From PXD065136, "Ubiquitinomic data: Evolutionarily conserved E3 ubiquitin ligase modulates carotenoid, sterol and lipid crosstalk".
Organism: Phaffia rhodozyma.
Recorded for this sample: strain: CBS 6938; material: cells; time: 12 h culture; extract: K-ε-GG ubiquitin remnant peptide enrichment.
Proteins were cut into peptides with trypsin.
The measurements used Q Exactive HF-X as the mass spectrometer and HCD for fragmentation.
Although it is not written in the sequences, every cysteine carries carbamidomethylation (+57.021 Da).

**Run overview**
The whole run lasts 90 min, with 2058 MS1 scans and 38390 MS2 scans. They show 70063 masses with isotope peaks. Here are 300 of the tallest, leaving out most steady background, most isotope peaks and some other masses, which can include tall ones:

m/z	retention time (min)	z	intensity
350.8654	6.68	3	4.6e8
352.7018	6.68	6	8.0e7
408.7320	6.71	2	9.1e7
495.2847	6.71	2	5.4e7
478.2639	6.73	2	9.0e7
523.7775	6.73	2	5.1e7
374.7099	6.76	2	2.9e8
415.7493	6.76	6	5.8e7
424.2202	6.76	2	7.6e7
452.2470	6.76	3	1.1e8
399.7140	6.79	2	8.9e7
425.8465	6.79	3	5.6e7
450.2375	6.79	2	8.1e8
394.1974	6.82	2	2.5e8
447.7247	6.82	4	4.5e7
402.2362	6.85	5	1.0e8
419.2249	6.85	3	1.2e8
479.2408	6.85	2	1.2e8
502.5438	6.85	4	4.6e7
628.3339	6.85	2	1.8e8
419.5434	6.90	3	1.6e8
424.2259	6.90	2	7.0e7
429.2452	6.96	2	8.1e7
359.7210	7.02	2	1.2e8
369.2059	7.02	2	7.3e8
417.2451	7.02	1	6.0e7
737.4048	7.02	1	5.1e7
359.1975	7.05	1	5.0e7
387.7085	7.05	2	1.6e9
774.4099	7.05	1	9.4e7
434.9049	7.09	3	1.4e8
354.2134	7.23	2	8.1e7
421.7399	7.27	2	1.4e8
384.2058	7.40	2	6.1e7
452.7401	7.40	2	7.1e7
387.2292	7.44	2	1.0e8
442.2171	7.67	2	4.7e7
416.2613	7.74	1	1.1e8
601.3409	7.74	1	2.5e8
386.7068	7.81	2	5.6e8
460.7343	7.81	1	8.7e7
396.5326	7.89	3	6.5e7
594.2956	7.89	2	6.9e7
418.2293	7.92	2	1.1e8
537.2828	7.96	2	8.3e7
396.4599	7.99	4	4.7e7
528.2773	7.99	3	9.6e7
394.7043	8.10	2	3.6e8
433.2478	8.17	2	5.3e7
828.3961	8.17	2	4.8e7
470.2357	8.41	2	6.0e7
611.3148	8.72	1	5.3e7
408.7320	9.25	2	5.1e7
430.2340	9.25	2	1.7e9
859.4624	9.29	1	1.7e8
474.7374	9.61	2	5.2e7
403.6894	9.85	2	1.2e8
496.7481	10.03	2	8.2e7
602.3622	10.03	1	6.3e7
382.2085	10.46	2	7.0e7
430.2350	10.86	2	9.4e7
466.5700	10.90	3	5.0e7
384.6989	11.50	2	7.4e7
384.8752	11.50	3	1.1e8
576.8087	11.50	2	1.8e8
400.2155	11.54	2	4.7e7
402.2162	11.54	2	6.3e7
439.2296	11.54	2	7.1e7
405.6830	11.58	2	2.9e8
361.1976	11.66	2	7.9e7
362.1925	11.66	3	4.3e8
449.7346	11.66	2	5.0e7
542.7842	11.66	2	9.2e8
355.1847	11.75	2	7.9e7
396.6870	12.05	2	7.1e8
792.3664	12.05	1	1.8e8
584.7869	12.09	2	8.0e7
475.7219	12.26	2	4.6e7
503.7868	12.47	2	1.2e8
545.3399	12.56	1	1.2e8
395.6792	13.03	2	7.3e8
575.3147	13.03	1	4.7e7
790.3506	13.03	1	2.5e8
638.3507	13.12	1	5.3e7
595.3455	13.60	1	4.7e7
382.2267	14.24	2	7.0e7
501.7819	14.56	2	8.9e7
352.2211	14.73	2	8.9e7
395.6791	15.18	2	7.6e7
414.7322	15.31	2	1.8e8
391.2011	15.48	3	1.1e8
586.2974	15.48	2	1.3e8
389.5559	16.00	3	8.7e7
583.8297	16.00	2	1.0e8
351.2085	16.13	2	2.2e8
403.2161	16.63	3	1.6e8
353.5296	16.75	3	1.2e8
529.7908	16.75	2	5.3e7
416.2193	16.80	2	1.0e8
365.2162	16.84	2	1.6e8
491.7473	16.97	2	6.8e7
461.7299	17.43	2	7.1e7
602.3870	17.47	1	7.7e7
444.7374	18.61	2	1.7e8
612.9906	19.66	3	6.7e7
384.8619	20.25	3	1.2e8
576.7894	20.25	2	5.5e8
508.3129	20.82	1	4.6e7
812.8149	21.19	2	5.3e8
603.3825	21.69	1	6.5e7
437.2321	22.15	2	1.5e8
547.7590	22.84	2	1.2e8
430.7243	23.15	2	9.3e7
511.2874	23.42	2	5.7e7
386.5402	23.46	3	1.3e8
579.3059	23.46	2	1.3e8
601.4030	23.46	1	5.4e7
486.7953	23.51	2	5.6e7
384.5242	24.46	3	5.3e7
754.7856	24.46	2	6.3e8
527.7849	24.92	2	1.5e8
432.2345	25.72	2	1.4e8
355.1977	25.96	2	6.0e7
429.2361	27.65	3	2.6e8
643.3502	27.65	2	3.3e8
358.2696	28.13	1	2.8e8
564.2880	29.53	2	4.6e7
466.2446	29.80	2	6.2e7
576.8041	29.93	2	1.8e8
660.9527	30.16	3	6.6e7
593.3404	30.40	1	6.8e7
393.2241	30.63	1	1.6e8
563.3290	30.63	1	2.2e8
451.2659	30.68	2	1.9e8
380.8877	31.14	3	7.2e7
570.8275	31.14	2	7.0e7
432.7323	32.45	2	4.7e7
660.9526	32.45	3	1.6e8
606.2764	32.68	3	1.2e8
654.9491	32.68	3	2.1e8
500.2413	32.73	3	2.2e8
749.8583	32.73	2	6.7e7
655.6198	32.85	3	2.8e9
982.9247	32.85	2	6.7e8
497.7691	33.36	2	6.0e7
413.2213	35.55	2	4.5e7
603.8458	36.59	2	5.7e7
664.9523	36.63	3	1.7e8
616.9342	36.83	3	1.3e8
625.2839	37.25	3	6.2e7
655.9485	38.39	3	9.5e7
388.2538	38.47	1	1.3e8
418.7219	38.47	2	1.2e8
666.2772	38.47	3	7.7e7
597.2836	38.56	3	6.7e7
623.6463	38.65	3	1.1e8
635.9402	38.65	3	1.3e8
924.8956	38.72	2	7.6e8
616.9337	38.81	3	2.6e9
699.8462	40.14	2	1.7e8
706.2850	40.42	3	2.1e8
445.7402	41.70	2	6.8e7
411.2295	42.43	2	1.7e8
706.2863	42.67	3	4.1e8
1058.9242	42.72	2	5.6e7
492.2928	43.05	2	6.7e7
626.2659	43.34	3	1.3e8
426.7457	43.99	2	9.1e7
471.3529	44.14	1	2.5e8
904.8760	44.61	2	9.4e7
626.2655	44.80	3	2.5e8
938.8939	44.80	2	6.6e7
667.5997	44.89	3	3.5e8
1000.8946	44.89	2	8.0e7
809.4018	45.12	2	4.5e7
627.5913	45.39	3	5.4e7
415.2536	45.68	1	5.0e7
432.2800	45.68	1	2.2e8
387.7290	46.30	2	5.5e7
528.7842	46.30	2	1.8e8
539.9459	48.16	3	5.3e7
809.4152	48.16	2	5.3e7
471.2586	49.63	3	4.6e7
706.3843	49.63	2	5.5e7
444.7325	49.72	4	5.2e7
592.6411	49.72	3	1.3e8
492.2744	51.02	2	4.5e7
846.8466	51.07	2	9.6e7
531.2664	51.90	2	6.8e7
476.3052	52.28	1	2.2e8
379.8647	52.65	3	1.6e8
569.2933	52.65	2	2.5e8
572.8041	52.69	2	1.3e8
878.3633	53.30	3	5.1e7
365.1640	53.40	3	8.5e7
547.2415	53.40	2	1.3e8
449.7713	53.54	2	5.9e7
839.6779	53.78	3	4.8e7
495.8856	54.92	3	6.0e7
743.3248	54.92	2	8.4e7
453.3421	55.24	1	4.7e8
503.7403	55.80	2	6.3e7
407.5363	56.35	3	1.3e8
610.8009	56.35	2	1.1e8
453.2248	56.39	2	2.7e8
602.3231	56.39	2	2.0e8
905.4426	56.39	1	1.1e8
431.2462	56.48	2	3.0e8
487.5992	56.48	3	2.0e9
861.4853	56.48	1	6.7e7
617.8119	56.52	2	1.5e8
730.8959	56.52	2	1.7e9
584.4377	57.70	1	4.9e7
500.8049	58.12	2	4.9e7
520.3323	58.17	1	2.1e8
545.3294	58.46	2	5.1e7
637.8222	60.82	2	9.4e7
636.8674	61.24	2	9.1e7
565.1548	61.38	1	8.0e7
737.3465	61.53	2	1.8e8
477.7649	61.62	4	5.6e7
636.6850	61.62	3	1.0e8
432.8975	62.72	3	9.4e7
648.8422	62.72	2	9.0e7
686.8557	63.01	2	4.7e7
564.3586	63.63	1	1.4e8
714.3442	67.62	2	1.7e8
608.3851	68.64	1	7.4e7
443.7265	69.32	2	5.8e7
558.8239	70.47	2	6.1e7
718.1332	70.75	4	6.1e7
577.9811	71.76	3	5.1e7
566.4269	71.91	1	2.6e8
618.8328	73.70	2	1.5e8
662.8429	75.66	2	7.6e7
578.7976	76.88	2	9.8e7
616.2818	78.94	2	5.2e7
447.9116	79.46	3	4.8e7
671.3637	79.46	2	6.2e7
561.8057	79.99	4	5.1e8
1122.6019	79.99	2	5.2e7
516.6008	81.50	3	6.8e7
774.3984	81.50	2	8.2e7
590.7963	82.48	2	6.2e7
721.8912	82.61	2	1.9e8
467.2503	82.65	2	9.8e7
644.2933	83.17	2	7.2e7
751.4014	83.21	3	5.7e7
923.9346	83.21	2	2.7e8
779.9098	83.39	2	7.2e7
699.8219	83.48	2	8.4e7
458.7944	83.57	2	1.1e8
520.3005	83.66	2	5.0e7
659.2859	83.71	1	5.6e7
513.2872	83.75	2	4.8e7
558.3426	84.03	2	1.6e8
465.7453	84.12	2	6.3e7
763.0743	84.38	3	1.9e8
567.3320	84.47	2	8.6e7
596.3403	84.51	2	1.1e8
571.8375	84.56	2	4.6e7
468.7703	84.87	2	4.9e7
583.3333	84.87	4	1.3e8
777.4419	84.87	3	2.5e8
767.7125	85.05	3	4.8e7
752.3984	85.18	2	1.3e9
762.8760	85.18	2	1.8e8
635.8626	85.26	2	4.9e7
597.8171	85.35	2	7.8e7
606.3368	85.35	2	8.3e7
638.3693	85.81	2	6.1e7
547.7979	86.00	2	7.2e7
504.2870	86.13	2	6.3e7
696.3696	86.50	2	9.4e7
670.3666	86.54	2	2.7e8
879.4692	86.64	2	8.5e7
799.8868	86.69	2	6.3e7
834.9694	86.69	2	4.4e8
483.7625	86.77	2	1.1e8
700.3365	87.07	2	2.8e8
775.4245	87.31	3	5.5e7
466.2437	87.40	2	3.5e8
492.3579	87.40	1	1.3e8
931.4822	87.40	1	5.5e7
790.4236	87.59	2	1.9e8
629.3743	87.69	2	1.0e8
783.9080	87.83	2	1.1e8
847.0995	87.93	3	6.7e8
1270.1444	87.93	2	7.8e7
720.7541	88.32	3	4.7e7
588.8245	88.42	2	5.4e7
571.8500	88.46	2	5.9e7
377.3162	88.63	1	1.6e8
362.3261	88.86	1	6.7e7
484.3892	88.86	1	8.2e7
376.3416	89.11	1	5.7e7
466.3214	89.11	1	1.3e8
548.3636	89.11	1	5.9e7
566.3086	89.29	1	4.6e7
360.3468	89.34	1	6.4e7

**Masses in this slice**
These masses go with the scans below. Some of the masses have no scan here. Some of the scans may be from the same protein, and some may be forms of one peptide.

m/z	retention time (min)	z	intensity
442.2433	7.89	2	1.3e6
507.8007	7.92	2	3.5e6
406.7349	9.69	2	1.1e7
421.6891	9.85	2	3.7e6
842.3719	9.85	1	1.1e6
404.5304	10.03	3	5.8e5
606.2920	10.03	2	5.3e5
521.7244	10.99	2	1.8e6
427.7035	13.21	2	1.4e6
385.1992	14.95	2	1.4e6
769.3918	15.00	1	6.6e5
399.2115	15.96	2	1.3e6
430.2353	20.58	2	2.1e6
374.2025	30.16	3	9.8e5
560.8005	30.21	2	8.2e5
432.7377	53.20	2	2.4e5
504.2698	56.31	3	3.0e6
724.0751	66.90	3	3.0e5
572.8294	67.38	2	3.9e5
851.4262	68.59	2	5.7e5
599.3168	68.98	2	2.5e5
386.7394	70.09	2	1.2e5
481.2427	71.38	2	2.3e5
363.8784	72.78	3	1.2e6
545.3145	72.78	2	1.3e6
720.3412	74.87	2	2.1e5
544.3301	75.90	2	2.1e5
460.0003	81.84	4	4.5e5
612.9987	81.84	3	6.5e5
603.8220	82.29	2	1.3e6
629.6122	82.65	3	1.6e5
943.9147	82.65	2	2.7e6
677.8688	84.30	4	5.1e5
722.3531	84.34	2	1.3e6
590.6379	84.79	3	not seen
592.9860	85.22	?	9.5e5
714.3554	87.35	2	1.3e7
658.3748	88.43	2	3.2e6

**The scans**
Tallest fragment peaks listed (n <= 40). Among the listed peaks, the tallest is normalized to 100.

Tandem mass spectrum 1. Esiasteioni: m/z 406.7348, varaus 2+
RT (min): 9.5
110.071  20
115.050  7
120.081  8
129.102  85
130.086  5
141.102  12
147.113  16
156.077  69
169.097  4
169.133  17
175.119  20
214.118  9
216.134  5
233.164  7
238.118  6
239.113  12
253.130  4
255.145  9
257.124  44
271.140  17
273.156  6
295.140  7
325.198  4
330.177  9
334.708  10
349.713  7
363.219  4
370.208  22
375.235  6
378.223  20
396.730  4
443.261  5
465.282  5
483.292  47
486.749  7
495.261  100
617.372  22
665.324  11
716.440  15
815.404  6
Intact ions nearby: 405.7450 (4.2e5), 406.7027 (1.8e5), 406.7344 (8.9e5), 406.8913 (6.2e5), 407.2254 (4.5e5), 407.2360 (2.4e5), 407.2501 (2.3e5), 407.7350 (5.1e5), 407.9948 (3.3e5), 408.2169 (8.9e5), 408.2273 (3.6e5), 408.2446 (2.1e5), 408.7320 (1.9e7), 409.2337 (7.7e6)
Sequences that fit:
  KSNPAPAK [low, 55%]
From: CAATT-binding transcription factor/60S ribosomal subunit biogenesis protein (A0A0F7SGL5, Phaffia rhodozyma), if the peptide is right
Matched peaks:
m/z 147.11: y1+
m/z 483.29: y5+
m/z 216.13: b2+
m/z 330.18: b3+
m/z 214.12: b4++
m/z 129.10: y1-H2O+
m/z 130.09: y1-NH3+

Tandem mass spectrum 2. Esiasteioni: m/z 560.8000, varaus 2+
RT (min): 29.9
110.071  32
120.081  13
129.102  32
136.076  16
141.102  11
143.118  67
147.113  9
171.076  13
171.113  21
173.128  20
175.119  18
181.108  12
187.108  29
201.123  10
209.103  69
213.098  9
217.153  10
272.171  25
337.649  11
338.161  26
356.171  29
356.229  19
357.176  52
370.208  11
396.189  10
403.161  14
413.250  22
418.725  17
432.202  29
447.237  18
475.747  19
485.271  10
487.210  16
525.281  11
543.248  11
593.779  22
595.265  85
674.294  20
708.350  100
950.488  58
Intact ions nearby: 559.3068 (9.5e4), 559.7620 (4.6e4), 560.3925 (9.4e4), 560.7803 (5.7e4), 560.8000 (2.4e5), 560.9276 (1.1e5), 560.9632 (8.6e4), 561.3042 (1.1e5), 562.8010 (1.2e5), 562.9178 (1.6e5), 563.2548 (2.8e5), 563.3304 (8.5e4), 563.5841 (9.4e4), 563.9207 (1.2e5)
Sequences that fit:
  AVK(gg)LYCPR [very high, 99%]
From: Casein kinase II subunit beta (A0A0F7SE49, Phaffia rhodozyma)
Matched peaks:
m/z 175.12: y1+
m/z 272.17: y2+
m/z 432.20: y3+
m/z 595.27: y4+
m/z 708.35: y5+
m/z 950.49: y6+
m/z 475.75: y6++
m/z 525.28: y7++
m/z 171.11: b2+
m/z 413.25: b3+
m/z 143.12: a2+
m/z 356.23: internal K(gg)L
m/z 136.08: imm Y

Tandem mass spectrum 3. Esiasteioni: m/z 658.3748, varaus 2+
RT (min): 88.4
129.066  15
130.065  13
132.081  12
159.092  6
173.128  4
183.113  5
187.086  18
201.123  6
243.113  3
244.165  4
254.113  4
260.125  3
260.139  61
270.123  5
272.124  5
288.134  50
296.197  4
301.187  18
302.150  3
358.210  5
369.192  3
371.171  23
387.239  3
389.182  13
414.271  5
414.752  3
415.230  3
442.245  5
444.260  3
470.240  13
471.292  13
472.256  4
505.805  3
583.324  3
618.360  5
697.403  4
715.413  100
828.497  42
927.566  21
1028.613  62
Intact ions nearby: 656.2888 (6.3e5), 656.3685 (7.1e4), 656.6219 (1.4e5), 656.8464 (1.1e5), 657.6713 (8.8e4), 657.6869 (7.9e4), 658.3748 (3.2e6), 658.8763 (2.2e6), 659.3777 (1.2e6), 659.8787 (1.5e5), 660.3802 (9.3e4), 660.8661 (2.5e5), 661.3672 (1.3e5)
Sequences that fit:
  TWTVLPFGLGPK [very high, 99%]
From: Predicted steroid reductase (A0A0F7SIA8, Phaffia rhodozyma)
Matched peaks:
m/z 244.17: y2+
m/z 301.19: y3+
m/z 414.27: y4+
m/z 471.29: y5+
m/z 618.36: y6+
m/z 715.41: y7+
m/z 358.21: y7++
m/z 828.50: y8+
m/z 414.75: y8++
m/z 927.57: y9+
m/z 1028.61: y10+
m/z 288.13: b2+
m/z 389.18: b3+
m/z 505.81: y10-H2O++
m/z 270.12: b2-H2O+
m/z 371.17: b3-H2O+
m/z 470.24: b4-H2O+
m/z 583.32: b5-H2O+
m/z 260.14: a2+
m/z 173.13: internal TV-CO
m/z 183.11: internal TV-H2O
m/z 201.12: internal TV
m/z 302.15: internal PFG
m/z 472.26: internal PFGLG
m/z 159.09: imm W

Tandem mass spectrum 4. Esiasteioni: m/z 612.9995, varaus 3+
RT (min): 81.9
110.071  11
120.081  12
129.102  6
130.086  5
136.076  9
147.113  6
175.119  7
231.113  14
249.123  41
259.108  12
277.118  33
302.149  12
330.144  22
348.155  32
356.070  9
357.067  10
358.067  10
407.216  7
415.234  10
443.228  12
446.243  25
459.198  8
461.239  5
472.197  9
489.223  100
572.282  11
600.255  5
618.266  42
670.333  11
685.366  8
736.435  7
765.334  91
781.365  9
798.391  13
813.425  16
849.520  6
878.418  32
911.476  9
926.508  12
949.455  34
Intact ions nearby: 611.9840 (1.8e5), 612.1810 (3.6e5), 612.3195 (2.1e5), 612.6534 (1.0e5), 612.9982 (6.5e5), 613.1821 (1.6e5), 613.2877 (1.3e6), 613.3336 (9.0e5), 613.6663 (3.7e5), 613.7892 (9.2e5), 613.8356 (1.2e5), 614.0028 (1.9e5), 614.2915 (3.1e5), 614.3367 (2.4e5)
Sequences that fit:
  ASYHILQLLQSHPAMK [very high, 99%]
From: CAATT-binding transcription factor/60S ribosomal subunit biogenesis protein (A0A0F7SGL5, Phaffia rhodozyma)
Matched peaks:
m/z 147.11: y1+
m/z 446.24: y4+
m/z 670.33: y6+
m/z 798.39: y7+
m/z 911.48: y8+
m/z 459.20: b4+
m/z 572.28: b5+
m/z 685.37: b6+
m/z 813.43: b7+
m/z 407.22: b7++
m/z 926.51: b8+
m/z 129.10: y1-H2O+
m/z 130.09: y1-NH3+
m/z 781.37: y7-NH3+
m/z 110.07: imm H
m/z 136.08: imm Y
Probably mixed in: EFALFEPGCR, charge 2, m/z 613.29; its peaks: y1+ 175.12, b2+ 277.12, b3+ 348.16, b4+ 461.24, y4+ 489.22, y5+ 618.27, y6+ 765.33, y7+ 878.42, y8+ 949.46

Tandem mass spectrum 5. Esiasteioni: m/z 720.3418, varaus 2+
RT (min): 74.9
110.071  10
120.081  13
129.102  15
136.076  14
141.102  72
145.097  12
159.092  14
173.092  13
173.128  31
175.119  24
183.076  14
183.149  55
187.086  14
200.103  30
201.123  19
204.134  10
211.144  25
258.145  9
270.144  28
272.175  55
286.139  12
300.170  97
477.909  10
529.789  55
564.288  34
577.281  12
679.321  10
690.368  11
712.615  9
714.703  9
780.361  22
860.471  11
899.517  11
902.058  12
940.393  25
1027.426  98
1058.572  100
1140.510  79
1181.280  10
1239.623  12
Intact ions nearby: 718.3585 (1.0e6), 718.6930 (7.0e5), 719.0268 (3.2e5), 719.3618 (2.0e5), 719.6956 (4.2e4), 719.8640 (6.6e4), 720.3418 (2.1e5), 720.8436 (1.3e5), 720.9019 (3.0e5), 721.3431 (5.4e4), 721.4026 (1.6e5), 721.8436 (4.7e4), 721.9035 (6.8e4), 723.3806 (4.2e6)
Sequences that fit:
  IWLSCTDGNFAR [very high, 99%]
From: Predicted steroid reductase (A0A0F7SIA8, Phaffia rhodozyma)
Matched peaks:
m/z 175.12: y1+
m/z 564.29: y5+
m/z 679.32: y6+
m/z 780.36: y7+
m/z 940.39: y8+
m/z 1027.43: y9+
m/z 1140.51: y10+
m/z 300.17: b2+
m/z 272.18: a2+
m/z 173.13: internal LS-CO
m/z 201.12: internal LS
m/z 120.08: imm F
m/z 159.09: imm W
Probably mixed in: TAPIPTAVLAETEK, charge 2, m/z 720.90; its peaks: b2+ 173.09, b3+ 270.14, y5+ 577.28, y6+ 690.37, y8+ 860.47, y10+ 1058.57

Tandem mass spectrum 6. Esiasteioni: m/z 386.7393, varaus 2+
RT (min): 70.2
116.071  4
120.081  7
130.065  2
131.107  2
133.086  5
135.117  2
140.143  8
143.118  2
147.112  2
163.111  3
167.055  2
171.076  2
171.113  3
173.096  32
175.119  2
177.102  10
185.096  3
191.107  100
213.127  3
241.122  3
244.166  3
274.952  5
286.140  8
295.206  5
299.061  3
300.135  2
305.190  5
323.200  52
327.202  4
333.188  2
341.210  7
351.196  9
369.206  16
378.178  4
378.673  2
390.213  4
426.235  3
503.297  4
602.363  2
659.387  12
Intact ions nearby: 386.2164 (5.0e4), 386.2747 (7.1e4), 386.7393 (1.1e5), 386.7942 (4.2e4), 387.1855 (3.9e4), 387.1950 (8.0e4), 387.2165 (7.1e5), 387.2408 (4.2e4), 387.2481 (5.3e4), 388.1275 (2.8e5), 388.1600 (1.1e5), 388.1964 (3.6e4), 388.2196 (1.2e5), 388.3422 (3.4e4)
Sequences that fit:
  IGVLGWK [high, 90%]
From: Uncharacterized protein (A0A0F7SJT1, Phaffia rhodozyma)
Matched peaks:
m/z 147.11: y1+
m/z 333.19: y2+
m/z 390.21: y3+
m/z 503.30: y4+
m/z 602.36: y5+
m/z 659.39: y6+
m/z 171.11: b2+
m/z 143.12: a2+

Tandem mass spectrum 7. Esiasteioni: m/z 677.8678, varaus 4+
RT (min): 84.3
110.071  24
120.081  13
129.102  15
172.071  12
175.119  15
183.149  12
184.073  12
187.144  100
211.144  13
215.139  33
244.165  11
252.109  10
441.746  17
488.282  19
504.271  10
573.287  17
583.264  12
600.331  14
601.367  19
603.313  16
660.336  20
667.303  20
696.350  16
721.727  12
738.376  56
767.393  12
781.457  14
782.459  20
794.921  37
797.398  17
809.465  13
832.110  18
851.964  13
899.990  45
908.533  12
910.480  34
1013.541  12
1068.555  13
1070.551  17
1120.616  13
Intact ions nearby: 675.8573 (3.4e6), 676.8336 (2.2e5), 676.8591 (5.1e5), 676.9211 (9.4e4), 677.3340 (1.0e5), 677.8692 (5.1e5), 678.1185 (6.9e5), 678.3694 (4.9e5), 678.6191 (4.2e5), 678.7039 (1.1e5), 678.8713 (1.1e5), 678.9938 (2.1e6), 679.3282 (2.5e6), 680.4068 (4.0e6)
Sequences that fit:
  TLSLMHNIPLIGVNHCVAHIEIAR [very high, 99%]
From: N(6)-L-threonylcarbamoyladenine synthase (A0A0F7SW40, Phaffia rhodozyma)
Matched peaks:
m/z 175.12: y1+
m/z 488.28: y4+
m/z 601.37: y5+
m/z 809.47: y7+
m/z 908.53: y8+
m/z 1068.56: y9+
m/z 603.31: y10++
m/z 660.34: y11++
m/z 738.38: y13++
m/z 794.92: y14++
m/z 899.99: y16++
m/z 600.33: y16+++
m/z 721.73: y19+++
m/z 832.11: y22+++
m/z 215.14: b2+
m/z 797.40: b7+
m/z 910.48: b8+
m/z 504.27: b9++
m/z 1120.62: b10+
m/z 187.14: a2+
m/z 183.15: internal IP-CO
m/z 211.14: internal IP
m/z 252.11: internal HN
m/z 110.07: imm H

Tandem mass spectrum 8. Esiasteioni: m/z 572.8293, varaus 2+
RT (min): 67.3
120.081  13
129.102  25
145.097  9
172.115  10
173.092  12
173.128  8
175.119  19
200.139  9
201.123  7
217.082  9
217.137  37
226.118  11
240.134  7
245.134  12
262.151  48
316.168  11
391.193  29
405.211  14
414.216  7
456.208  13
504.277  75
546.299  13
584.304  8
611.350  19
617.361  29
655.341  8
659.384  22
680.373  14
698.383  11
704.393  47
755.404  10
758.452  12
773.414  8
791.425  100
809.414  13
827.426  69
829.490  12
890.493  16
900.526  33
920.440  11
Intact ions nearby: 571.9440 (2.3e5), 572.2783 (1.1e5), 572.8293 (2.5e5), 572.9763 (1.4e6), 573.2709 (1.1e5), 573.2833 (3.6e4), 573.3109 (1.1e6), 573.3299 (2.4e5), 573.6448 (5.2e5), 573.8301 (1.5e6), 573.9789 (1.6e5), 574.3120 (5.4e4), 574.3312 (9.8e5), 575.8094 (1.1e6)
Sequences that fit:
  MIAAVLTGVNR [very high, 99%]
From: CAATT-binding transcription factor/60S ribosomal subunit biogenesis protein (A0A0F7SGL5, Phaffia rhodozyma)
Matched peaks:
m/z 175.12: y1+
m/z 546.30: y5+
m/z 659.38: y6+
m/z 758.45: y7+
m/z 829.49: y8+
m/z 900.53: y9+
m/z 245.13: b2+
m/z 316.17: b3+
m/z 217.14: a2+

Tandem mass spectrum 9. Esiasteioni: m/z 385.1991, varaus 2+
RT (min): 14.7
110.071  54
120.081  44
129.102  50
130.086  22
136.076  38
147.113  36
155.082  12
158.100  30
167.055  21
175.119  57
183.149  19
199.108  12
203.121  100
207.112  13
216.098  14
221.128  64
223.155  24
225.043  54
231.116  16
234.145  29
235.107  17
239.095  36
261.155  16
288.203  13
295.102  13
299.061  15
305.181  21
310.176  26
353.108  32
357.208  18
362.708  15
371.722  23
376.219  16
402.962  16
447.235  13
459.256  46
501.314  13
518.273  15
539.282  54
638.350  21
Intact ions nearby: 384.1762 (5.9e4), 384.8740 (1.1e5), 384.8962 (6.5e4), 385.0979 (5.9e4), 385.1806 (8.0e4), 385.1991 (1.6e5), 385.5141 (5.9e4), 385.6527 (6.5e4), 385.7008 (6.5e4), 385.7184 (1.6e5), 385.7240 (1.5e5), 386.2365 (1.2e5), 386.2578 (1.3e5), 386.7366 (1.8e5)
Sequences that fit:
  MVYAASK [very high, 99%]
From: Cofilin (A0A0F7SWB3, Phaffia rhodozyma)
Matched peaks:
m/z 147.11: y1+
m/z 234.15: y2+
m/z 305.18: y3+
m/z 376.22: y4+
m/z 539.28: y5+
m/z 638.35: y6+
m/z 231.12: b2+
m/z 129.10: y1-H2O+
m/z 130.09: y1-NH3+
m/z 203.12: a2+
m/z 136.08: imm Y

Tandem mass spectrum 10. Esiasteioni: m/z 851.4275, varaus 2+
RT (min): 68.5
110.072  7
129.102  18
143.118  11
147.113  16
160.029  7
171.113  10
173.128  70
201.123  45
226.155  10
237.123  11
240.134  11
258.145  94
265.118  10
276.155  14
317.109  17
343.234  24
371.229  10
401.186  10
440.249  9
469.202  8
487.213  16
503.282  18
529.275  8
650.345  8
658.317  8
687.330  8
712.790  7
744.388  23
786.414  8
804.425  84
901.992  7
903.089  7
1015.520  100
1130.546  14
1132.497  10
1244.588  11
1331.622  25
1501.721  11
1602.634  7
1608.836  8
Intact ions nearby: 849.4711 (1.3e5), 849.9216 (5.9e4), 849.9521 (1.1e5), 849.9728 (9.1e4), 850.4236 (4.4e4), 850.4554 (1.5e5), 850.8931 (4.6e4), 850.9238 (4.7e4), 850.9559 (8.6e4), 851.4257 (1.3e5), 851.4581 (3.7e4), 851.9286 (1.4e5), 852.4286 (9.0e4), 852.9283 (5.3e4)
Sequences that fit:
  TVGLSNDPNPGFNIEK [very high, 99%]
From: N(6)-L-threonylcarbamoyladenine synthase (A0A0F7SW40, Phaffia rhodozyma)
Matched peaks:
m/z 147.11: y1+
m/z 276.16: y2+
m/z 503.28: y4+
m/z 650.35: y5+
m/z 804.43: y7+
m/z 1015.52: y9+
m/z 1130.55: y10+
m/z 1244.59: y11+
m/z 1331.62: y12+
m/z 1501.72: y14+
m/z 201.12: b2+
m/z 258.15: b3+
m/z 371.23: b4+
m/z 687.33: b7+
m/z 129.10: y1-H2O+
m/z 786.41: y7-H2O+
m/z 240.13: b3-H2O+
m/z 440.25: b5-H2O+
m/z 173.13: a2+
m/z 343.23: a4+
m/z 143.12: internal GL-CO
m/z 171.11: internal GL
m/z 317.11: internal SND
m/z 529.28: internal PGFNI
m/z 658.32: internal PGFNIE

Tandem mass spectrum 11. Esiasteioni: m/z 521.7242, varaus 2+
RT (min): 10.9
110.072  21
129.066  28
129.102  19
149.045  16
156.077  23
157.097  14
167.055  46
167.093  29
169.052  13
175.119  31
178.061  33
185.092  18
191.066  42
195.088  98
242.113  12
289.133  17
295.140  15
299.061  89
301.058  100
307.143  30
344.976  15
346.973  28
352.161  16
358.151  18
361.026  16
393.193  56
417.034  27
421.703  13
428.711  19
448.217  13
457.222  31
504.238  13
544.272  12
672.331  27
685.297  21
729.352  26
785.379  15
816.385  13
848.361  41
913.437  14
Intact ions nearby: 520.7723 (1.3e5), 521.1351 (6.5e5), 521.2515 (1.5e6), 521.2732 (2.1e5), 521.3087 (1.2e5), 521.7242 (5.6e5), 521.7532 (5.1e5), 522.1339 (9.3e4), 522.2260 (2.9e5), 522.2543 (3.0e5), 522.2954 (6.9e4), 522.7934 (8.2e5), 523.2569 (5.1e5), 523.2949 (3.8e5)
Sequences that fit:
  GHYSYQCK [high, 90%]
From: Predicted C3H1-type Zn-finger protein (A0A0F7SNV6, Phaffia rhodozyma)
Matched peaks:
m/z 307.14: y2+
m/z 685.30: y5+
m/z 848.36: y6+
m/z 195.09: b2+
m/z 358.15: b3+
m/z 129.10: y1-H2O+
m/z 289.13: y2-H2O+
m/z 167.09: a2+
m/z 110.07: imm H

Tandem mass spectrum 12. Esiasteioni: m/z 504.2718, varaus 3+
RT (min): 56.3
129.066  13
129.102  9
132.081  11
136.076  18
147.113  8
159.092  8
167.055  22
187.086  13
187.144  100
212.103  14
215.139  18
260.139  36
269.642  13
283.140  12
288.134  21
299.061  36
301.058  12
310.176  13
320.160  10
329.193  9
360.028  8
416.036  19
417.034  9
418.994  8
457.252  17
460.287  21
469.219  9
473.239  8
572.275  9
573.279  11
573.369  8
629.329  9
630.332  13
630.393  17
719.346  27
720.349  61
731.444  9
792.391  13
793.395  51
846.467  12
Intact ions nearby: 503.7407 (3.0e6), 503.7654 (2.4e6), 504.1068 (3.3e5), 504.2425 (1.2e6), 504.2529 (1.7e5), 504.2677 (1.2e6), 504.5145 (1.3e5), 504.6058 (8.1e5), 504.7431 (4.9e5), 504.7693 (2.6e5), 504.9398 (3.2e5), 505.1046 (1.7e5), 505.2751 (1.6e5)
Sequences that fit:
  NPAWPVDTGLK(gg)AK [very high, 99%]
From: Uncharacterized protein (A0A0F7SK87, Phaffia rhodozyma)
Matched peaks:
m/z 147.11: y1+
m/z 460.29: y3+
m/z 573.37: y4+
m/z 630.39: y5+
m/z 731.44: y6+
m/z 846.47: y7+
m/z 212.10: b2+
m/z 283.14: b3+
m/z 469.22: b4+
m/z 129.10: y1-H2O+
m/z 159.09: imm W
Probably mixed in: TWFDQPGR, charge 2, m/z 503.74; its peaks: b2+ 288.13, y3+ 329.19, y4+ 457.25, y5+ 572.28, y6+ 719.35

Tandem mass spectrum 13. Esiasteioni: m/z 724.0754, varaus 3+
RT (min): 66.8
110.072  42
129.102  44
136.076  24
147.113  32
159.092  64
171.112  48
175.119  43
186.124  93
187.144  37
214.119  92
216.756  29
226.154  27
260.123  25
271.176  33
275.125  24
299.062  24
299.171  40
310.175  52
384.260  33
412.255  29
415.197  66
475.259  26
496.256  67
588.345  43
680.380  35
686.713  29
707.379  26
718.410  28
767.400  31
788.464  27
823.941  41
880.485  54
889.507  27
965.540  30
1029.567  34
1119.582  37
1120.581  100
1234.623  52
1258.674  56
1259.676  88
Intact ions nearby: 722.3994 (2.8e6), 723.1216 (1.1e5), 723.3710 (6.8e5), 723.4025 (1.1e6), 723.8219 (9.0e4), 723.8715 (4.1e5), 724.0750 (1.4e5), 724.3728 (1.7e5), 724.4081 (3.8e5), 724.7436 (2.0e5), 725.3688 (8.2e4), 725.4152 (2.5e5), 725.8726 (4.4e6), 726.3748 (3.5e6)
Sequences that fit:
  LGAGLILHHPSGQTTVLSNVR [high, 90%]
From: N(6)-L-threonylcarbamoyladenine synthase (A0A0F7SW40, Phaffia rhodozyma)
Matched peaks:
m/z 175.12: y1+
m/z 475.26: y4+
m/z 588.35: y5+
m/z 788.46: y7+
m/z 889.51: y8+
m/z 1258.67: y12+
m/z 171.11: b2+
m/z 299.17: b4+
m/z 412.26: b5+
m/z 271.18: a4+
m/z 384.26: a5+
m/z 110.07: imm H

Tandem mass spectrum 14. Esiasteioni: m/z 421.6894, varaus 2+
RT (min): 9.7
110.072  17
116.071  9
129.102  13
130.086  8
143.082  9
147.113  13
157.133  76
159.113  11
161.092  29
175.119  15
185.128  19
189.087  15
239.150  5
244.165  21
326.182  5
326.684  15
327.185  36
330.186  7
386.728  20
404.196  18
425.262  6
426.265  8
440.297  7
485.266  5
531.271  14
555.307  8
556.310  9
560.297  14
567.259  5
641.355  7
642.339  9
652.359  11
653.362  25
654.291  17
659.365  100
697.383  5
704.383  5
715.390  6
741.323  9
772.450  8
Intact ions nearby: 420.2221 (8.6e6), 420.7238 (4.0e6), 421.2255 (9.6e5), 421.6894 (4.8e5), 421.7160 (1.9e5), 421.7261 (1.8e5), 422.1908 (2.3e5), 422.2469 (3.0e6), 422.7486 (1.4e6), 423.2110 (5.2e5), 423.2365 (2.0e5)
Sequences that fit:
  TSSYCPK [very high, 99%]
From: Uncharacterized protein (A0A0F7SK87, Phaffia rhodozyma)
Matched peaks:
m/z 147.11: y1+
m/z 244.17: y2+
m/z 404.20: y3+
m/z 567.26: y4+
m/z 654.29: y5+
m/z 741.32: y6+
m/z 189.09: b2+
m/z 129.10: y1-H2O+
m/z 130.09: y1-NH3+
m/z 161.09: a2+

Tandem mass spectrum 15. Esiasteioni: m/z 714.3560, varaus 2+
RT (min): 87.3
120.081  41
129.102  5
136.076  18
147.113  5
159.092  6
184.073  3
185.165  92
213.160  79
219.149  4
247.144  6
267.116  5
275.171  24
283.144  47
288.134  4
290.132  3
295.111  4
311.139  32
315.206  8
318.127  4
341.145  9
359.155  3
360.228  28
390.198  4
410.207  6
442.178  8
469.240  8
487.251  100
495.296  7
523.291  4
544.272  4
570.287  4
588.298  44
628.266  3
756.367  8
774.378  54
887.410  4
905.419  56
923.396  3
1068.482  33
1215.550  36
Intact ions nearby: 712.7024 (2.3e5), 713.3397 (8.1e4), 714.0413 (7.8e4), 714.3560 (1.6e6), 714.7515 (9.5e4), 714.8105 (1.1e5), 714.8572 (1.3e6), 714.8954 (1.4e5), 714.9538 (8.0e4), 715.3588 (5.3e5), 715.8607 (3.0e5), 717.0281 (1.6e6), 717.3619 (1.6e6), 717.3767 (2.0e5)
Sequences that fit:
  LVFYMWTPDGAK [very high, 99%]
From: Cofilin (A0A0F7SWB3, Phaffia rhodozyma)
Matched peaks:
m/z 147.11: y1+
m/z 275.17: y3+
m/z 390.20: y4+
m/z 487.25: y5+
m/z 588.30: y6+
m/z 774.38: y7+
m/z 905.42: y8+
m/z 1068.48: y9+
m/z 1215.55: y10+
m/z 213.16: b2+
m/z 360.23: b3+
m/z 523.29: b4+
m/z 129.10: y1-H2O+
m/z 469.24: y5-H2O+
m/z 570.29: y6-H2O+
m/z 756.37: y7-H2O+
m/z 887.41: y8-H2O+
m/z 185.17: a2+
m/z 495.30: a4+
m/z 219.15: internal VF-CO
m/z 247.14: internal VF
m/z 267.12: internal YM-CO
m/z 283.14: internal FY-CO
m/z 288.13: internal WT
m/z 290.13: internal MW-CO
m/z 295.11: internal YM
m/z 311.14: internal FY
m/z 318.13: internal MW
m/z 341.15: internal PDGA
m/z 410.21: internal VFY
m/z 442.18: internal FYM
m/z 120.08: imm F
m/z 136.08: imm Y
m/z 159.09: imm W

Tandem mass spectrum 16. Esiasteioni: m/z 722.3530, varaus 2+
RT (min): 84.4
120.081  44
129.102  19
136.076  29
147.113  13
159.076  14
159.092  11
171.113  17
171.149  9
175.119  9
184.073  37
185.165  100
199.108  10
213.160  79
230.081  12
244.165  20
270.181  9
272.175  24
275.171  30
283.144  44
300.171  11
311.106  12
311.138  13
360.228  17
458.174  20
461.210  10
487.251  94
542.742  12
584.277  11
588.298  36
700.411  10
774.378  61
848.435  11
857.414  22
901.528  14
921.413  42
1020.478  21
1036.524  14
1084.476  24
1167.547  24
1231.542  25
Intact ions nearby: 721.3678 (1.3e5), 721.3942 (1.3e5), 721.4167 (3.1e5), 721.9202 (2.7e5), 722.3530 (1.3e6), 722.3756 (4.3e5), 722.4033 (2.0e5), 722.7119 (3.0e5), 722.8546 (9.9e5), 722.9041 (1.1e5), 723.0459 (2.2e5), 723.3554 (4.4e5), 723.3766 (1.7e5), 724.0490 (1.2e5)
Compared with scan 15, the neutral mass is about 15.99 Da heavier. The peaks in common include that scan's b2+, b3+, y1+, y3+, y5+, y6+ and y7+. Shifted by that mass: scan 15's y8+ to 921.41, y9+ to 1084.48, y10+ to 1231.54.
Sequences that fit:
  LVFYM(ox)WTPDGAK [very high, 99%]
From: Cofilin (A0A0F7SWB3, Phaffia rhodozyma)
Matched peaks:
m/z 147.11: y1+
m/z 275.17: y3+
m/z 487.25: y5+
m/z 588.30: y6+
m/z 774.38: y7+
m/z 921.41: y8+
m/z 461.21: y8++
m/z 1084.48: y9+
m/z 542.74: y9++
m/z 1231.54: y10+
m/z 213.16: b2+
m/z 360.23: b3+
m/z 129.10: y1-H2O+
m/z 857.41: y8-CH4SO+
m/z 1020.48: y9-CH4SO+
m/z 1167.55: y10-CH4SO+
m/z 185.17: a2+
m/z 171.11: internal TP-CO
m/z 199.11: internal TP
m/z 283.14: internal FY-CO
m/z 311.11: internal YM(ox)
m/z 311.14: internal FY
m/z 458.17: internal FYM(ox)
m/z 120.08: imm F
m/z 136.08: imm Y
m/z 159.09: imm W

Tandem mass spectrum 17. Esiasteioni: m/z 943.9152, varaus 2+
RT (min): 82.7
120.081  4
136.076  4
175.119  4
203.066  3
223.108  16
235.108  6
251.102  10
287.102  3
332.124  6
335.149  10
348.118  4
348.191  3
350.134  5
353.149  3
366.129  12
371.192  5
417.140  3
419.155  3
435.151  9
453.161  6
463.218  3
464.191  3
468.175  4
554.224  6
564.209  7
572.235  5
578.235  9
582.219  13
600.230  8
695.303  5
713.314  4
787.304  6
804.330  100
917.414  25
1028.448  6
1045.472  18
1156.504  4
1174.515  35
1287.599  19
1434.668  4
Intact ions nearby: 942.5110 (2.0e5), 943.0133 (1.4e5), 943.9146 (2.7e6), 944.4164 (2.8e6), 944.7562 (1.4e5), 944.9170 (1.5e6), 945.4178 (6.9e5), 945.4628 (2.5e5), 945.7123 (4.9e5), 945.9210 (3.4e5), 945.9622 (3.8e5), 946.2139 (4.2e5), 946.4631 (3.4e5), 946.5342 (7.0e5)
Sequences that fit:
  SYDSFIEQLPENECR [very high, 99%]
From: Cofilin (A0A0F7SWB3, Phaffia rhodozyma)
Matched peaks:
m/z 175.12: y1+
m/z 335.15: y2+
m/z 464.19: y3+
m/z 578.24: y4+
m/z 804.33: y6+
m/z 917.41: y7+
m/z 1045.47: y8+
m/z 1174.52: y9+
m/z 1287.60: y10+
m/z 1434.67: y11+
m/z 251.10: b2+
m/z 366.13: b3+
m/z 453.16: b4+
m/z 600.23: b5+
m/z 713.31: b6+
m/z 787.30: y6-NH3+
m/z 1028.45: y8-NH3+
m/z 1156.50: y9-H2O+
m/z 348.12: b3-H2O+
m/z 435.15: b4-H2O+
m/z 582.22: b5-H2O+
m/z 695.30: b6-H2O+
m/z 223.11: a2+
m/z 572.24: a5+
m/z 203.07: internal DS
m/z 235.11: internal SF
m/z 332.12: internal DSF-H2O
m/z 348.19: internal SFI
m/z 350.13: internal DSF
m/z 371.19: internal IEQ
m/z 463.22: internal DSFI
m/z 120.08: imm F
m/z 136.08: imm Y

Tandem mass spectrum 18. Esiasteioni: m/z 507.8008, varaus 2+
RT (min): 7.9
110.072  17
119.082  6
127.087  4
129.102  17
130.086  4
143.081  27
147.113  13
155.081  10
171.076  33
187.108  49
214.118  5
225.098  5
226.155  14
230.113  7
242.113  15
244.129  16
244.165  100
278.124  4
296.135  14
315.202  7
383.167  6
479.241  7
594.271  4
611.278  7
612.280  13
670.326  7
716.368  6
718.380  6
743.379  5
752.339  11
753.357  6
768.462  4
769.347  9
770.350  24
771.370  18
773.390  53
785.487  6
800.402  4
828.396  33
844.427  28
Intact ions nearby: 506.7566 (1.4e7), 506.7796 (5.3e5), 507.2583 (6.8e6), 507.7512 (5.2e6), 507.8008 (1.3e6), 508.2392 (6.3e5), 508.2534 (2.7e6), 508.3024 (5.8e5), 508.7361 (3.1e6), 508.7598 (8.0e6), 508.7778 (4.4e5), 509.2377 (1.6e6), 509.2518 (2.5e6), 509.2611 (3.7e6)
Sequences that fit:
  TQQLTKPAK [moderate, 80%]
  TQQLTKAPK [very low, 5%]
The peaks leave doubt about the order of one residue pair.
From: Predicted C3H1-type Zn-finger protein (A0A0F7SNV6, Phaffia rhodozyma), if the peptide is right
Matched peaks (best match):
m/z 147.11: y1+
m/z 315.20: y3+
m/z 785.49: y7+
m/z 230.11: b2+
m/z 129.10: y1-H2O+
m/z 130.09: y1-NH3+
m/z 768.46: y7-NH3+

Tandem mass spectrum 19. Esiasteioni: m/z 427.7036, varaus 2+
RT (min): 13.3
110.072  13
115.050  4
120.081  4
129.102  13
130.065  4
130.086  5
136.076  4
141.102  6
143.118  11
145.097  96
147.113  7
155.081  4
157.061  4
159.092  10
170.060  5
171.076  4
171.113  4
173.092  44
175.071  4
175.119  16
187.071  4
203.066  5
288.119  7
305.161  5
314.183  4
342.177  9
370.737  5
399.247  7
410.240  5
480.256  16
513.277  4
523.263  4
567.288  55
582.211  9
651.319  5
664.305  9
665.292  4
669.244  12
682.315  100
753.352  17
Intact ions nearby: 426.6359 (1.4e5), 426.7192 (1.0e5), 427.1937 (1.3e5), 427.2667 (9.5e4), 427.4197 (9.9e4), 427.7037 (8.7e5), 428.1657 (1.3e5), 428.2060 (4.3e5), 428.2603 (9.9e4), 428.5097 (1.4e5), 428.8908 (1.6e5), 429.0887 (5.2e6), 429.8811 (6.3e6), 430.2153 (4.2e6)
Sequences that fit:
  TADSGTFR [very high, 99%]
From: Predicted C3H1-type Zn-finger protein (A0A0F7SNV6, Phaffia rhodozyma)
Matched peaks:
m/z 175.12: y1+
m/z 480.26: y4+
m/z 567.29: y5+
m/z 682.32: y6+
m/z 753.35: y7+
m/z 173.09: b2+
m/z 288.12: b3+
m/z 305.16: y2-NH3+
m/z 664.31: y6-H2O+
m/z 665.29: y6-NH3+
m/z 155.08: b2-H2O+
m/z 145.10: a2+
m/z 175.07: internal DS-CO
m/z 187.07: internal AD
m/z 203.07: internal DS
m/z 120.08: imm F

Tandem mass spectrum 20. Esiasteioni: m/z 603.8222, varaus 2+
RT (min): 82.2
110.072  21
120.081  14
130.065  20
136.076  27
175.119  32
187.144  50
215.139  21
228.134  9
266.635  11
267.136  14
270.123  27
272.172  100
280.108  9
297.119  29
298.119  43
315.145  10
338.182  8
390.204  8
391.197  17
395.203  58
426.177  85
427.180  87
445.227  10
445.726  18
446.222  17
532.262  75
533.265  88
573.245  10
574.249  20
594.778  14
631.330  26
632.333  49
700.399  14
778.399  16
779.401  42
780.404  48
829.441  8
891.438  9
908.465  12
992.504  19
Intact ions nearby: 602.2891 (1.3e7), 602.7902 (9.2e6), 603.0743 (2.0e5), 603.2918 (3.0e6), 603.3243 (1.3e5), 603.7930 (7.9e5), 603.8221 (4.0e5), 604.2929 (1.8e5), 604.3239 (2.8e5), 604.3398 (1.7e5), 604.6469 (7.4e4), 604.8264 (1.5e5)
Sequences that fit:
  TLYESLLDPR [very high, 99%]
From: CAATT-binding transcription factor/60S ribosomal subunit biogenesis protein (A0A0F7SGL5, Phaffia rhodozyma)
Matched peaks:
m/z 175.12: y1+
m/z 272.17: y2+
m/z 700.40: y6+
m/z 829.44: y7+
m/z 992.50: y8+
m/z 215.14: b2+
m/z 187.14: a2+
m/z 136.08: imm Y

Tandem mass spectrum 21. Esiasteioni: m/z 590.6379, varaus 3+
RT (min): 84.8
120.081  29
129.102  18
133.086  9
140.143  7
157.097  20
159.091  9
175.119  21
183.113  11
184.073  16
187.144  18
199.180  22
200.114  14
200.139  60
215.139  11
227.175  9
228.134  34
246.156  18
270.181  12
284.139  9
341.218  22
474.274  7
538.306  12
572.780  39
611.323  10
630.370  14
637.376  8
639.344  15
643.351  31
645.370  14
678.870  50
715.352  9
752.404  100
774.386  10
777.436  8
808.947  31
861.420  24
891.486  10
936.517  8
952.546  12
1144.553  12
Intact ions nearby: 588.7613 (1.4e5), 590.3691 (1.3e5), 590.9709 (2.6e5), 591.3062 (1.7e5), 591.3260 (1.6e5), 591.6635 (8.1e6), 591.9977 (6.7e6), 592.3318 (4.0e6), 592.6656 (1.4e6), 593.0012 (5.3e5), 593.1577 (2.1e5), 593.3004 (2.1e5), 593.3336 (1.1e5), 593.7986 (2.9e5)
Sequences that fit:
  NLLLGDPWSYHVEAR [very high, 99%]
From: Uncharacterized protein (A0A0F7SK87, Phaffia rhodozyma)
Matched peaks:
m/z 175.12: y1+
m/z 246.16: y2+
m/z 611.32: y5+
m/z 774.39: y6+
m/z 861.42: y7+
m/z 1144.55: y9+
m/z 572.78: y9++
m/z 715.35: y12++
m/z 228.13: b2+
m/z 341.22: b3+
m/z 200.14: a2+
m/z 159.09: imm W

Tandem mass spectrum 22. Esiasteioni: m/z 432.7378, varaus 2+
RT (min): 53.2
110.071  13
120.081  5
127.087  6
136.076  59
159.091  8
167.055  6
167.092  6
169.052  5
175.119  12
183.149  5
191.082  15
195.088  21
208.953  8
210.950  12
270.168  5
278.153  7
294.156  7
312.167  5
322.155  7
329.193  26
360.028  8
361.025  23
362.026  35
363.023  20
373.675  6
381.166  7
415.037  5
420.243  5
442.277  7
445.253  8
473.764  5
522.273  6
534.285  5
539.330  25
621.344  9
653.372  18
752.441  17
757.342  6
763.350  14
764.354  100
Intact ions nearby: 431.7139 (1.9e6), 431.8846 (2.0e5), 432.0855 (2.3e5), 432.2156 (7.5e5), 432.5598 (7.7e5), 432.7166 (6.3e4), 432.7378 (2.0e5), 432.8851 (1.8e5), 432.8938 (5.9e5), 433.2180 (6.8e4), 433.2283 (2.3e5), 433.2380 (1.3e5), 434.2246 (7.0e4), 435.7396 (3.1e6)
Sequences that fit:
  SGVVLMMK [moderate, 80%]
From: CAATT-binding transcription factor/60S ribosomal subunit biogenesis protein (A0A0F7SGL5, Phaffia rhodozyma), if the peptide is right
Matched peaks:
m/z 278.15: y2+
m/z 522.27: y4+
m/z 621.34: y5+

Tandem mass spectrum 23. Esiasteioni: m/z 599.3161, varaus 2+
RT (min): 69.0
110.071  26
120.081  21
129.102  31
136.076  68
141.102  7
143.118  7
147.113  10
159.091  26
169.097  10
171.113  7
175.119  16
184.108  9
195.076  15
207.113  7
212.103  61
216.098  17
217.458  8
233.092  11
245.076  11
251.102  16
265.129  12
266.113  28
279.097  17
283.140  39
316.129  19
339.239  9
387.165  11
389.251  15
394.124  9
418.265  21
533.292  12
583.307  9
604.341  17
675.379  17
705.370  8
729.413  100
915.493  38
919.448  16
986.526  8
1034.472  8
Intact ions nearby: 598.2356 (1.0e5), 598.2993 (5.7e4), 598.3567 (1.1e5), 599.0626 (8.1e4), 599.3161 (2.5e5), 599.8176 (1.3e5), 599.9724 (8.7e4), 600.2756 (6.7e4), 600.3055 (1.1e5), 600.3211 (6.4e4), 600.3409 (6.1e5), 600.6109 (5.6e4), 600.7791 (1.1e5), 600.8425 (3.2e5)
Compared with scan 12, this peptide measures about 313.18 Da lighter. The peaks in common include scan 12's b2+, b3+ and y1+. Moved by the same mass: scan 12's y6+ to 418.27 (y4+ here), y7+ to 533.29 (y5+ here).
Sequences that fit:
  NPAWPVDTGLK [very high, 99%]
From: Uncharacterized protein (A0A0F7SK87, Phaffia rhodozyma)
Matched peaks:
m/z 147.11: y1+
m/z 418.27: y4+
m/z 533.29: y5+
m/z 729.41: y7+
m/z 915.49: y8+
m/z 986.53: y9+
m/z 212.10: b2+
m/z 283.14: b3+
m/z 129.10: y1-H2O+
m/z 195.08: b2-NH3+
m/z 265.13: b3-H2O+
m/z 266.11: b3-NH3+
m/z 184.11: a2+
m/z 141.10: internal PA-CO
m/z 143.12: internal GL-CO
m/z 169.10: internal PA
m/z 171.11: internal GL
m/z 583.31: internal PVDTGL
m/z 159.09: imm W

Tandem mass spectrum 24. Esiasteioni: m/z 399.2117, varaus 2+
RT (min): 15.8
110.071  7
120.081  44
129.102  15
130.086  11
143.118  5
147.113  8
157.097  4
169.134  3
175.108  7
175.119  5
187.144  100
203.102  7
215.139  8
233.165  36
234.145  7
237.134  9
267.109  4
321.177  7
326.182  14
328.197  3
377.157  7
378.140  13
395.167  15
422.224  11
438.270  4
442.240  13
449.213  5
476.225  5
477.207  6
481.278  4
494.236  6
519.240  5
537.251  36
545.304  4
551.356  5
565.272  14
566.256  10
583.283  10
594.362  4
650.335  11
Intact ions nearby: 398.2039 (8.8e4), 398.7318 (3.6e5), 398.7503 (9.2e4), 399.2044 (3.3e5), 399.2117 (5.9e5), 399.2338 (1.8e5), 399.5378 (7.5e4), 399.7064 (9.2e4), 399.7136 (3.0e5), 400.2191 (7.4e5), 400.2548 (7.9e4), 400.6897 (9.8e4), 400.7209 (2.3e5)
Sequences that fit: unknown

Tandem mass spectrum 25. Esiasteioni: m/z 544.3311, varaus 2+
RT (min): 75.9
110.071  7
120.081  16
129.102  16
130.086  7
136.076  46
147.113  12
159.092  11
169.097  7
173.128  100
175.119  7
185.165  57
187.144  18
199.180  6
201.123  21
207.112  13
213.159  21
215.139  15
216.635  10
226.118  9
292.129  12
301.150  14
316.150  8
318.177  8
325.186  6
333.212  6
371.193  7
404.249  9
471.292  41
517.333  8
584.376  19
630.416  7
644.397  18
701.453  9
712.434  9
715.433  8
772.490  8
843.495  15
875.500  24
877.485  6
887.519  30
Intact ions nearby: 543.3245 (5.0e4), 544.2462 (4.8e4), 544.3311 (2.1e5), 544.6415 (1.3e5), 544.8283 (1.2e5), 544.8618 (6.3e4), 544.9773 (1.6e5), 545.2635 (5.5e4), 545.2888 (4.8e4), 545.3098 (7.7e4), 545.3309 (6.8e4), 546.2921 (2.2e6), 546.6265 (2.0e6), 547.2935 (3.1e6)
Sequences that fit:
  VIYQLPNLK [high, 90%]
From: Uncharacterized protein (A0A0F7SK87, Phaffia rhodozyma)
Matched peaks:
m/z 147.11: y1+
m/z 471.29: y4+
m/z 584.38: y5+
m/z 712.43: y6+
m/z 875.50: y7+
m/z 213.16: b2+
m/z 129.10: y1-H2O+
m/z 130.09: y1-NH3+
m/z 185.17: a2+
m/z 325.19: internal LPN
m/z 136.08: imm Y

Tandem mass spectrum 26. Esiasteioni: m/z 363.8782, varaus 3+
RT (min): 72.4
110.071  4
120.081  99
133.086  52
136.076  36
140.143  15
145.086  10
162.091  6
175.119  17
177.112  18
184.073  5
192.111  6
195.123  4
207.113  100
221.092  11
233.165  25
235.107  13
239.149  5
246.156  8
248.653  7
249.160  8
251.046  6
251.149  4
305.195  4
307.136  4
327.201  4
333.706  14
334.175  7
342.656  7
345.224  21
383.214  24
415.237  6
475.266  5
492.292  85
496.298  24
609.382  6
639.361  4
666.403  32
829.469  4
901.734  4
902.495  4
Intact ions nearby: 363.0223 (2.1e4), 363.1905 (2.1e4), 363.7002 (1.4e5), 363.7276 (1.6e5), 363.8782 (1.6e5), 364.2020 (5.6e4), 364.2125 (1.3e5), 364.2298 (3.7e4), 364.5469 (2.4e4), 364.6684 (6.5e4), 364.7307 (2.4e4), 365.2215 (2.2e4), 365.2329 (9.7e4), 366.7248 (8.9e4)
Sequences that fit:
  FLYGLIHAR [very high, 99%]
From: Casein kinase II subunit beta (A0A0F7SE49, Phaffia rhodozyma)
Matched peaks:
m/z 175.12: y1+
m/z 246.16: y2+
m/z 383.21: y3+
m/z 192.11: y3++
m/z 496.30: y4+
m/z 248.65: y4++
m/z 609.38: y5+
m/z 305.20: y5++
m/z 666.40: y6+
m/z 333.71: y6++
m/z 829.47: y7+
m/z 415.24: y7++
m/z 233.17: a2+
m/z 221.09: internal YG
m/z 251.15: internal IH
m/z 334.18: internal LYG
m/z 110.07: imm H
m/z 120.08: imm F
m/z 136.08: imm Y

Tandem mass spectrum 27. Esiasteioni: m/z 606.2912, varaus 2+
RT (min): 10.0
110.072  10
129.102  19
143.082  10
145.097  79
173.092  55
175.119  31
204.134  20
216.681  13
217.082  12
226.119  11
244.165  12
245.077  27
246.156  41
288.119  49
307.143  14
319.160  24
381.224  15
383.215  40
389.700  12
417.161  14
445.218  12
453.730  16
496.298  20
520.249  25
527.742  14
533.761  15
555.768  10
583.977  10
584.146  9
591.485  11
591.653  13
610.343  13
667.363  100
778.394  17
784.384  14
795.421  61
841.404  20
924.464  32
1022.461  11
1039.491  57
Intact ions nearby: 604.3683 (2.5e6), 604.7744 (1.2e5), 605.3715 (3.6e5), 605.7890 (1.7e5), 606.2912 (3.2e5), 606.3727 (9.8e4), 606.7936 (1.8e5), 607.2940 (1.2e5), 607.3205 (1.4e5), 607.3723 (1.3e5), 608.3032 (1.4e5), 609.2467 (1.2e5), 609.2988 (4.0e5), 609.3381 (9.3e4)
Sequences that fit:
  TADEQGNLHAR [very high, 99%]
From: CAATT-binding transcription factor/60S ribosomal subunit biogenesis protein (A0A0F7SGL5, Phaffia rhodozyma)
Matched peaks:
m/z 175.12: y1+
m/z 246.16: y2+
m/z 383.22: y3+
m/z 496.30: y4+
m/z 610.34: y5+
m/z 667.36: y6+
m/z 795.42: y7+
m/z 924.46: y8+
m/z 1039.49: y9+
m/z 520.25: y9++
m/z 555.77: y10++
m/z 173.09: b2+
m/z 288.12: b3+
m/z 417.16: b4+
m/z 778.39: y7-NH3+
m/z 389.70: y7-NH3++
m/z 453.73: y8-H2O++
m/z 1022.46: y9-NH3+
m/z 145.10: a2+
m/z 217.08: internal DE-CO
m/z 245.08: internal DE
m/z 110.07: imm H

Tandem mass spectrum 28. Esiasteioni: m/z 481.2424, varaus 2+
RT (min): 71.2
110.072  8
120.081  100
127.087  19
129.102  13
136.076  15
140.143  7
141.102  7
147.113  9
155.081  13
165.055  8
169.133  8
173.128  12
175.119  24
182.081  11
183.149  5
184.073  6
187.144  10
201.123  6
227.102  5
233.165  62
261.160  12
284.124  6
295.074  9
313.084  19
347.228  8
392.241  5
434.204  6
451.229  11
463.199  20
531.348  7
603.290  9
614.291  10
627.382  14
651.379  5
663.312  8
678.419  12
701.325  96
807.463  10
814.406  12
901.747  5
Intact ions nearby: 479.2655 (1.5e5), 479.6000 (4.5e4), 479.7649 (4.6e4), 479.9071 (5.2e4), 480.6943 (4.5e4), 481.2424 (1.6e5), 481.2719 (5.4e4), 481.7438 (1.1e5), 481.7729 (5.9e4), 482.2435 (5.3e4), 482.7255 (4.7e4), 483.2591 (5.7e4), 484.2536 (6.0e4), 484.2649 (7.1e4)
Sequences that fit:
  FLSYFER [very high, 99%]
From: Glutathione S-transferase (A0A0F7SRV5, Phaffia rhodozyma)
Matched peaks:
m/z 175.12: y1+
m/z 451.23: y3+
m/z 614.29: y4+
m/z 701.33: y5+
m/z 814.41: y6+
m/z 261.16: b2+
m/z 434.20: y3-NH3+
m/z 233.17: a2+
m/z 173.13: internal LS-CO
m/z 201.12: internal LS
m/z 120.08: imm F
m/z 136.08: imm Y
Probably mixed in: GPEFALSIK, charge 2, m/z 481.27; its peaks: y1+ 147.11, b2+ 155.08, b3+ 284.12, y3+ 347.23, y5+ 531.35, y6+ 678.42, y7+ 807.46

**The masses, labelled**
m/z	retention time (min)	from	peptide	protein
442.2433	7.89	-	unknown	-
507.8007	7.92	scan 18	TQQLTKPAK (uncertain)	Predicted C3H1-type Zn-finger protein (A0A0F7SNV6), if the peptide is right
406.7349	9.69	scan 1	KSNPAPAK (uncertain)	CAATT-binding transcription factor/60S ribosomal subunit biogenesis protein (A0A0F7SGL5), if the peptide is right
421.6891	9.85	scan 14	TSSYCPK	Uncharacterized protein (A0A0F7SK87)
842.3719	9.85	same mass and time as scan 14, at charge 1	TSSYCPK	Uncharacterized protein (A0A0F7SK87)
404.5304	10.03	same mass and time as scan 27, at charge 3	TADEQGNLHAR	CAATT-binding transcription factor/60S ribosomal subunit biogenesis protein (A0A0F7SGL5)
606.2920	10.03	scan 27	TADEQGNLHAR	CAATT-binding transcription factor/60S ribosomal subunit biogenesis protein (A0A0F7SGL5)
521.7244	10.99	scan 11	GHYSYQCK	Predicted C3H1-type Zn-finger protein (A0A0F7SNV6)
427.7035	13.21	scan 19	TADSGTFR	Predicted C3H1-type Zn-finger protein (A0A0F7SNV6)
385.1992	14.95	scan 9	MVYAASK	Cofilin (A0A0F7SWB3)
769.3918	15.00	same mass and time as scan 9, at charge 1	MVYAASK	Cofilin (A0A0F7SWB3)
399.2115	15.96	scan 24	unknown	-
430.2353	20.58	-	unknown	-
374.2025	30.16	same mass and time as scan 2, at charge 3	AVK(gg)LYCPR	Casein kinase II subunit beta (A0A0F7SE49)
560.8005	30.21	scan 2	AVK(gg)LYCPR	Casein kinase II subunit beta (A0A0F7SE49)
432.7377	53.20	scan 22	SGVVLMMK (uncertain)	CAATT-binding transcription factor/60S ribosomal subunit biogenesis protein (A0A0F7SGL5), if the peptide is right
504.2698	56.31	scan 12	NPAWPVDTGLK(gg)AK	Uncharacterized protein (A0A0F7SK87)
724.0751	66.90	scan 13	LGAGLILHHPSGQTTVLSNVR	N(6)-L-threonylcarbamoyladenine synthase (A0A0F7SW40)
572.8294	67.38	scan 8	MIAAVLTGVNR	CAATT-binding transcription factor/60S ribosomal subunit biogenesis protein (A0A0F7SGL5)
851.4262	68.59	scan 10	TVGLSNDPNPGFNIEK	N(6)-L-threonylcarbamoyladenine synthase (A0A0F7SW40)
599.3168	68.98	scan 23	NPAWPVDTGLK	Uncharacterized protein (A0A0F7SK87)
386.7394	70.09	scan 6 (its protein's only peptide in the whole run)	IGVLGWK	Uncharacterized protein (A0A0F7SJT1) (rests on one peptide)
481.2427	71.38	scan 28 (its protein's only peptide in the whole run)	FLSYFER	Glutathione S-transferase (A0A0F7SRV5) (rests on one peptide)
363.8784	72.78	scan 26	FLYGLIHAR	Casein kinase II subunit beta (A0A0F7SE49)
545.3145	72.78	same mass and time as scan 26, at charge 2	FLYGLIHAR	Casein kinase II subunit beta (A0A0F7SE49)
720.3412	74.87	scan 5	IWLSCTDGNFAR	Predicted steroid reductase (A0A0F7SIA8)
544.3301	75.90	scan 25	VIYQLPNLK	Uncharacterized protein (A0A0F7SK87)
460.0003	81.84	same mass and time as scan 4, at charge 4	ASYHILQLLQSHPAMK	CAATT-binding transcription factor/60S ribosomal subunit biogenesis protein (A0A0F7SGL5)
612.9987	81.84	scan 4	ASYHILQLLQSHPAMK	CAATT-binding transcription factor/60S ribosomal subunit biogenesis protein (A0A0F7SGL5)
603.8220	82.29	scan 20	TLYESLLDPR	CAATT-binding transcription factor/60S ribosomal subunit biogenesis protein (A0A0F7SGL5)
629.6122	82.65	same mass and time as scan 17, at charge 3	SYDSFIEQLPENECR	Cofilin (A0A0F7SWB3)
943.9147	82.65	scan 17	SYDSFIEQLPENECR	Cofilin (A0A0F7SWB3)
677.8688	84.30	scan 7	TLSLMHNIPLIGVNHCVAHIEIAR	N(6)-L-threonylcarbamoyladenine synthase (A0A0F7SW40)
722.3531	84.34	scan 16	LVFYM(ox)WTPDGAK	Cofilin (A0A0F7SWB3)
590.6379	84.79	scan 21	NLLLGDPWSYHVEAR	Uncharacterized protein (A0A0F7SK87)
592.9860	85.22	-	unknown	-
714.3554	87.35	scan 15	LVFYMWTPDGAK	Cofilin (A0A0F7SWB3)
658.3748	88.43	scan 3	TWTVLPFGLGPK	Predicted steroid reductase (A0A0F7SIA8)

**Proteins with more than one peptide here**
- Scans 2 and 26: 2 peptides of Casein kinase II subunit beta (A0A0F7SE49, Phaffia rhodozyma). These scans cover residues 86-94 and 140-147 of its 318 residues.
- Scans 3 and 5: 2 peptides of Predicted steroid reductase (A0A0F7SIA8, Phaffia rhodozyma). These scans cover residues 280-291 and 425-436 of its 451 residues.
- Scans 4, 8, 20 and 27: 4 peptides of CAATT-binding transcription factor/60S ribosomal subunit biogenesis protein (A0A0F7SGL5, Phaffia rhodozyma). These scans cover residues 421-436, 486-496, 593-603 and 658-667 of its 1133 residues. Scans 1 and 22 may belong here too.
- Scans 7, 10 and 13: 3 peptides of N(6)-L-threonylcarbamoyladenine synthase (A0A0F7SW40, Phaffia rhodozyma). These scans cover residues 33-53, 119-142 and 191-206 of its 396 residues.
- Scans 9, 15, 16 and 17: 3 peptides of Cofilin (A0A0F7SWB3, Phaffia rhodozyma). These scans cover residues 48-62, 80-91 and 96-102 of its 136 residues.
- Scans 11 and 19: 2 peptides of Predicted C3H1-type Zn-finger protein (A0A0F7SNV6, Phaffia rhodozyma). These scans cover residues 6-13 and 28-35 of its 203 residues. Scan 18 may belong here too.
- Scans 12, 14, 21, 23 and 25: 5 peptides of Uncharacterized protein (A0A0F7SK87, Phaffia rhodozyma). These scans cover residues 43-49, 126-134, 293-307 and 387-399 of its 425 residues.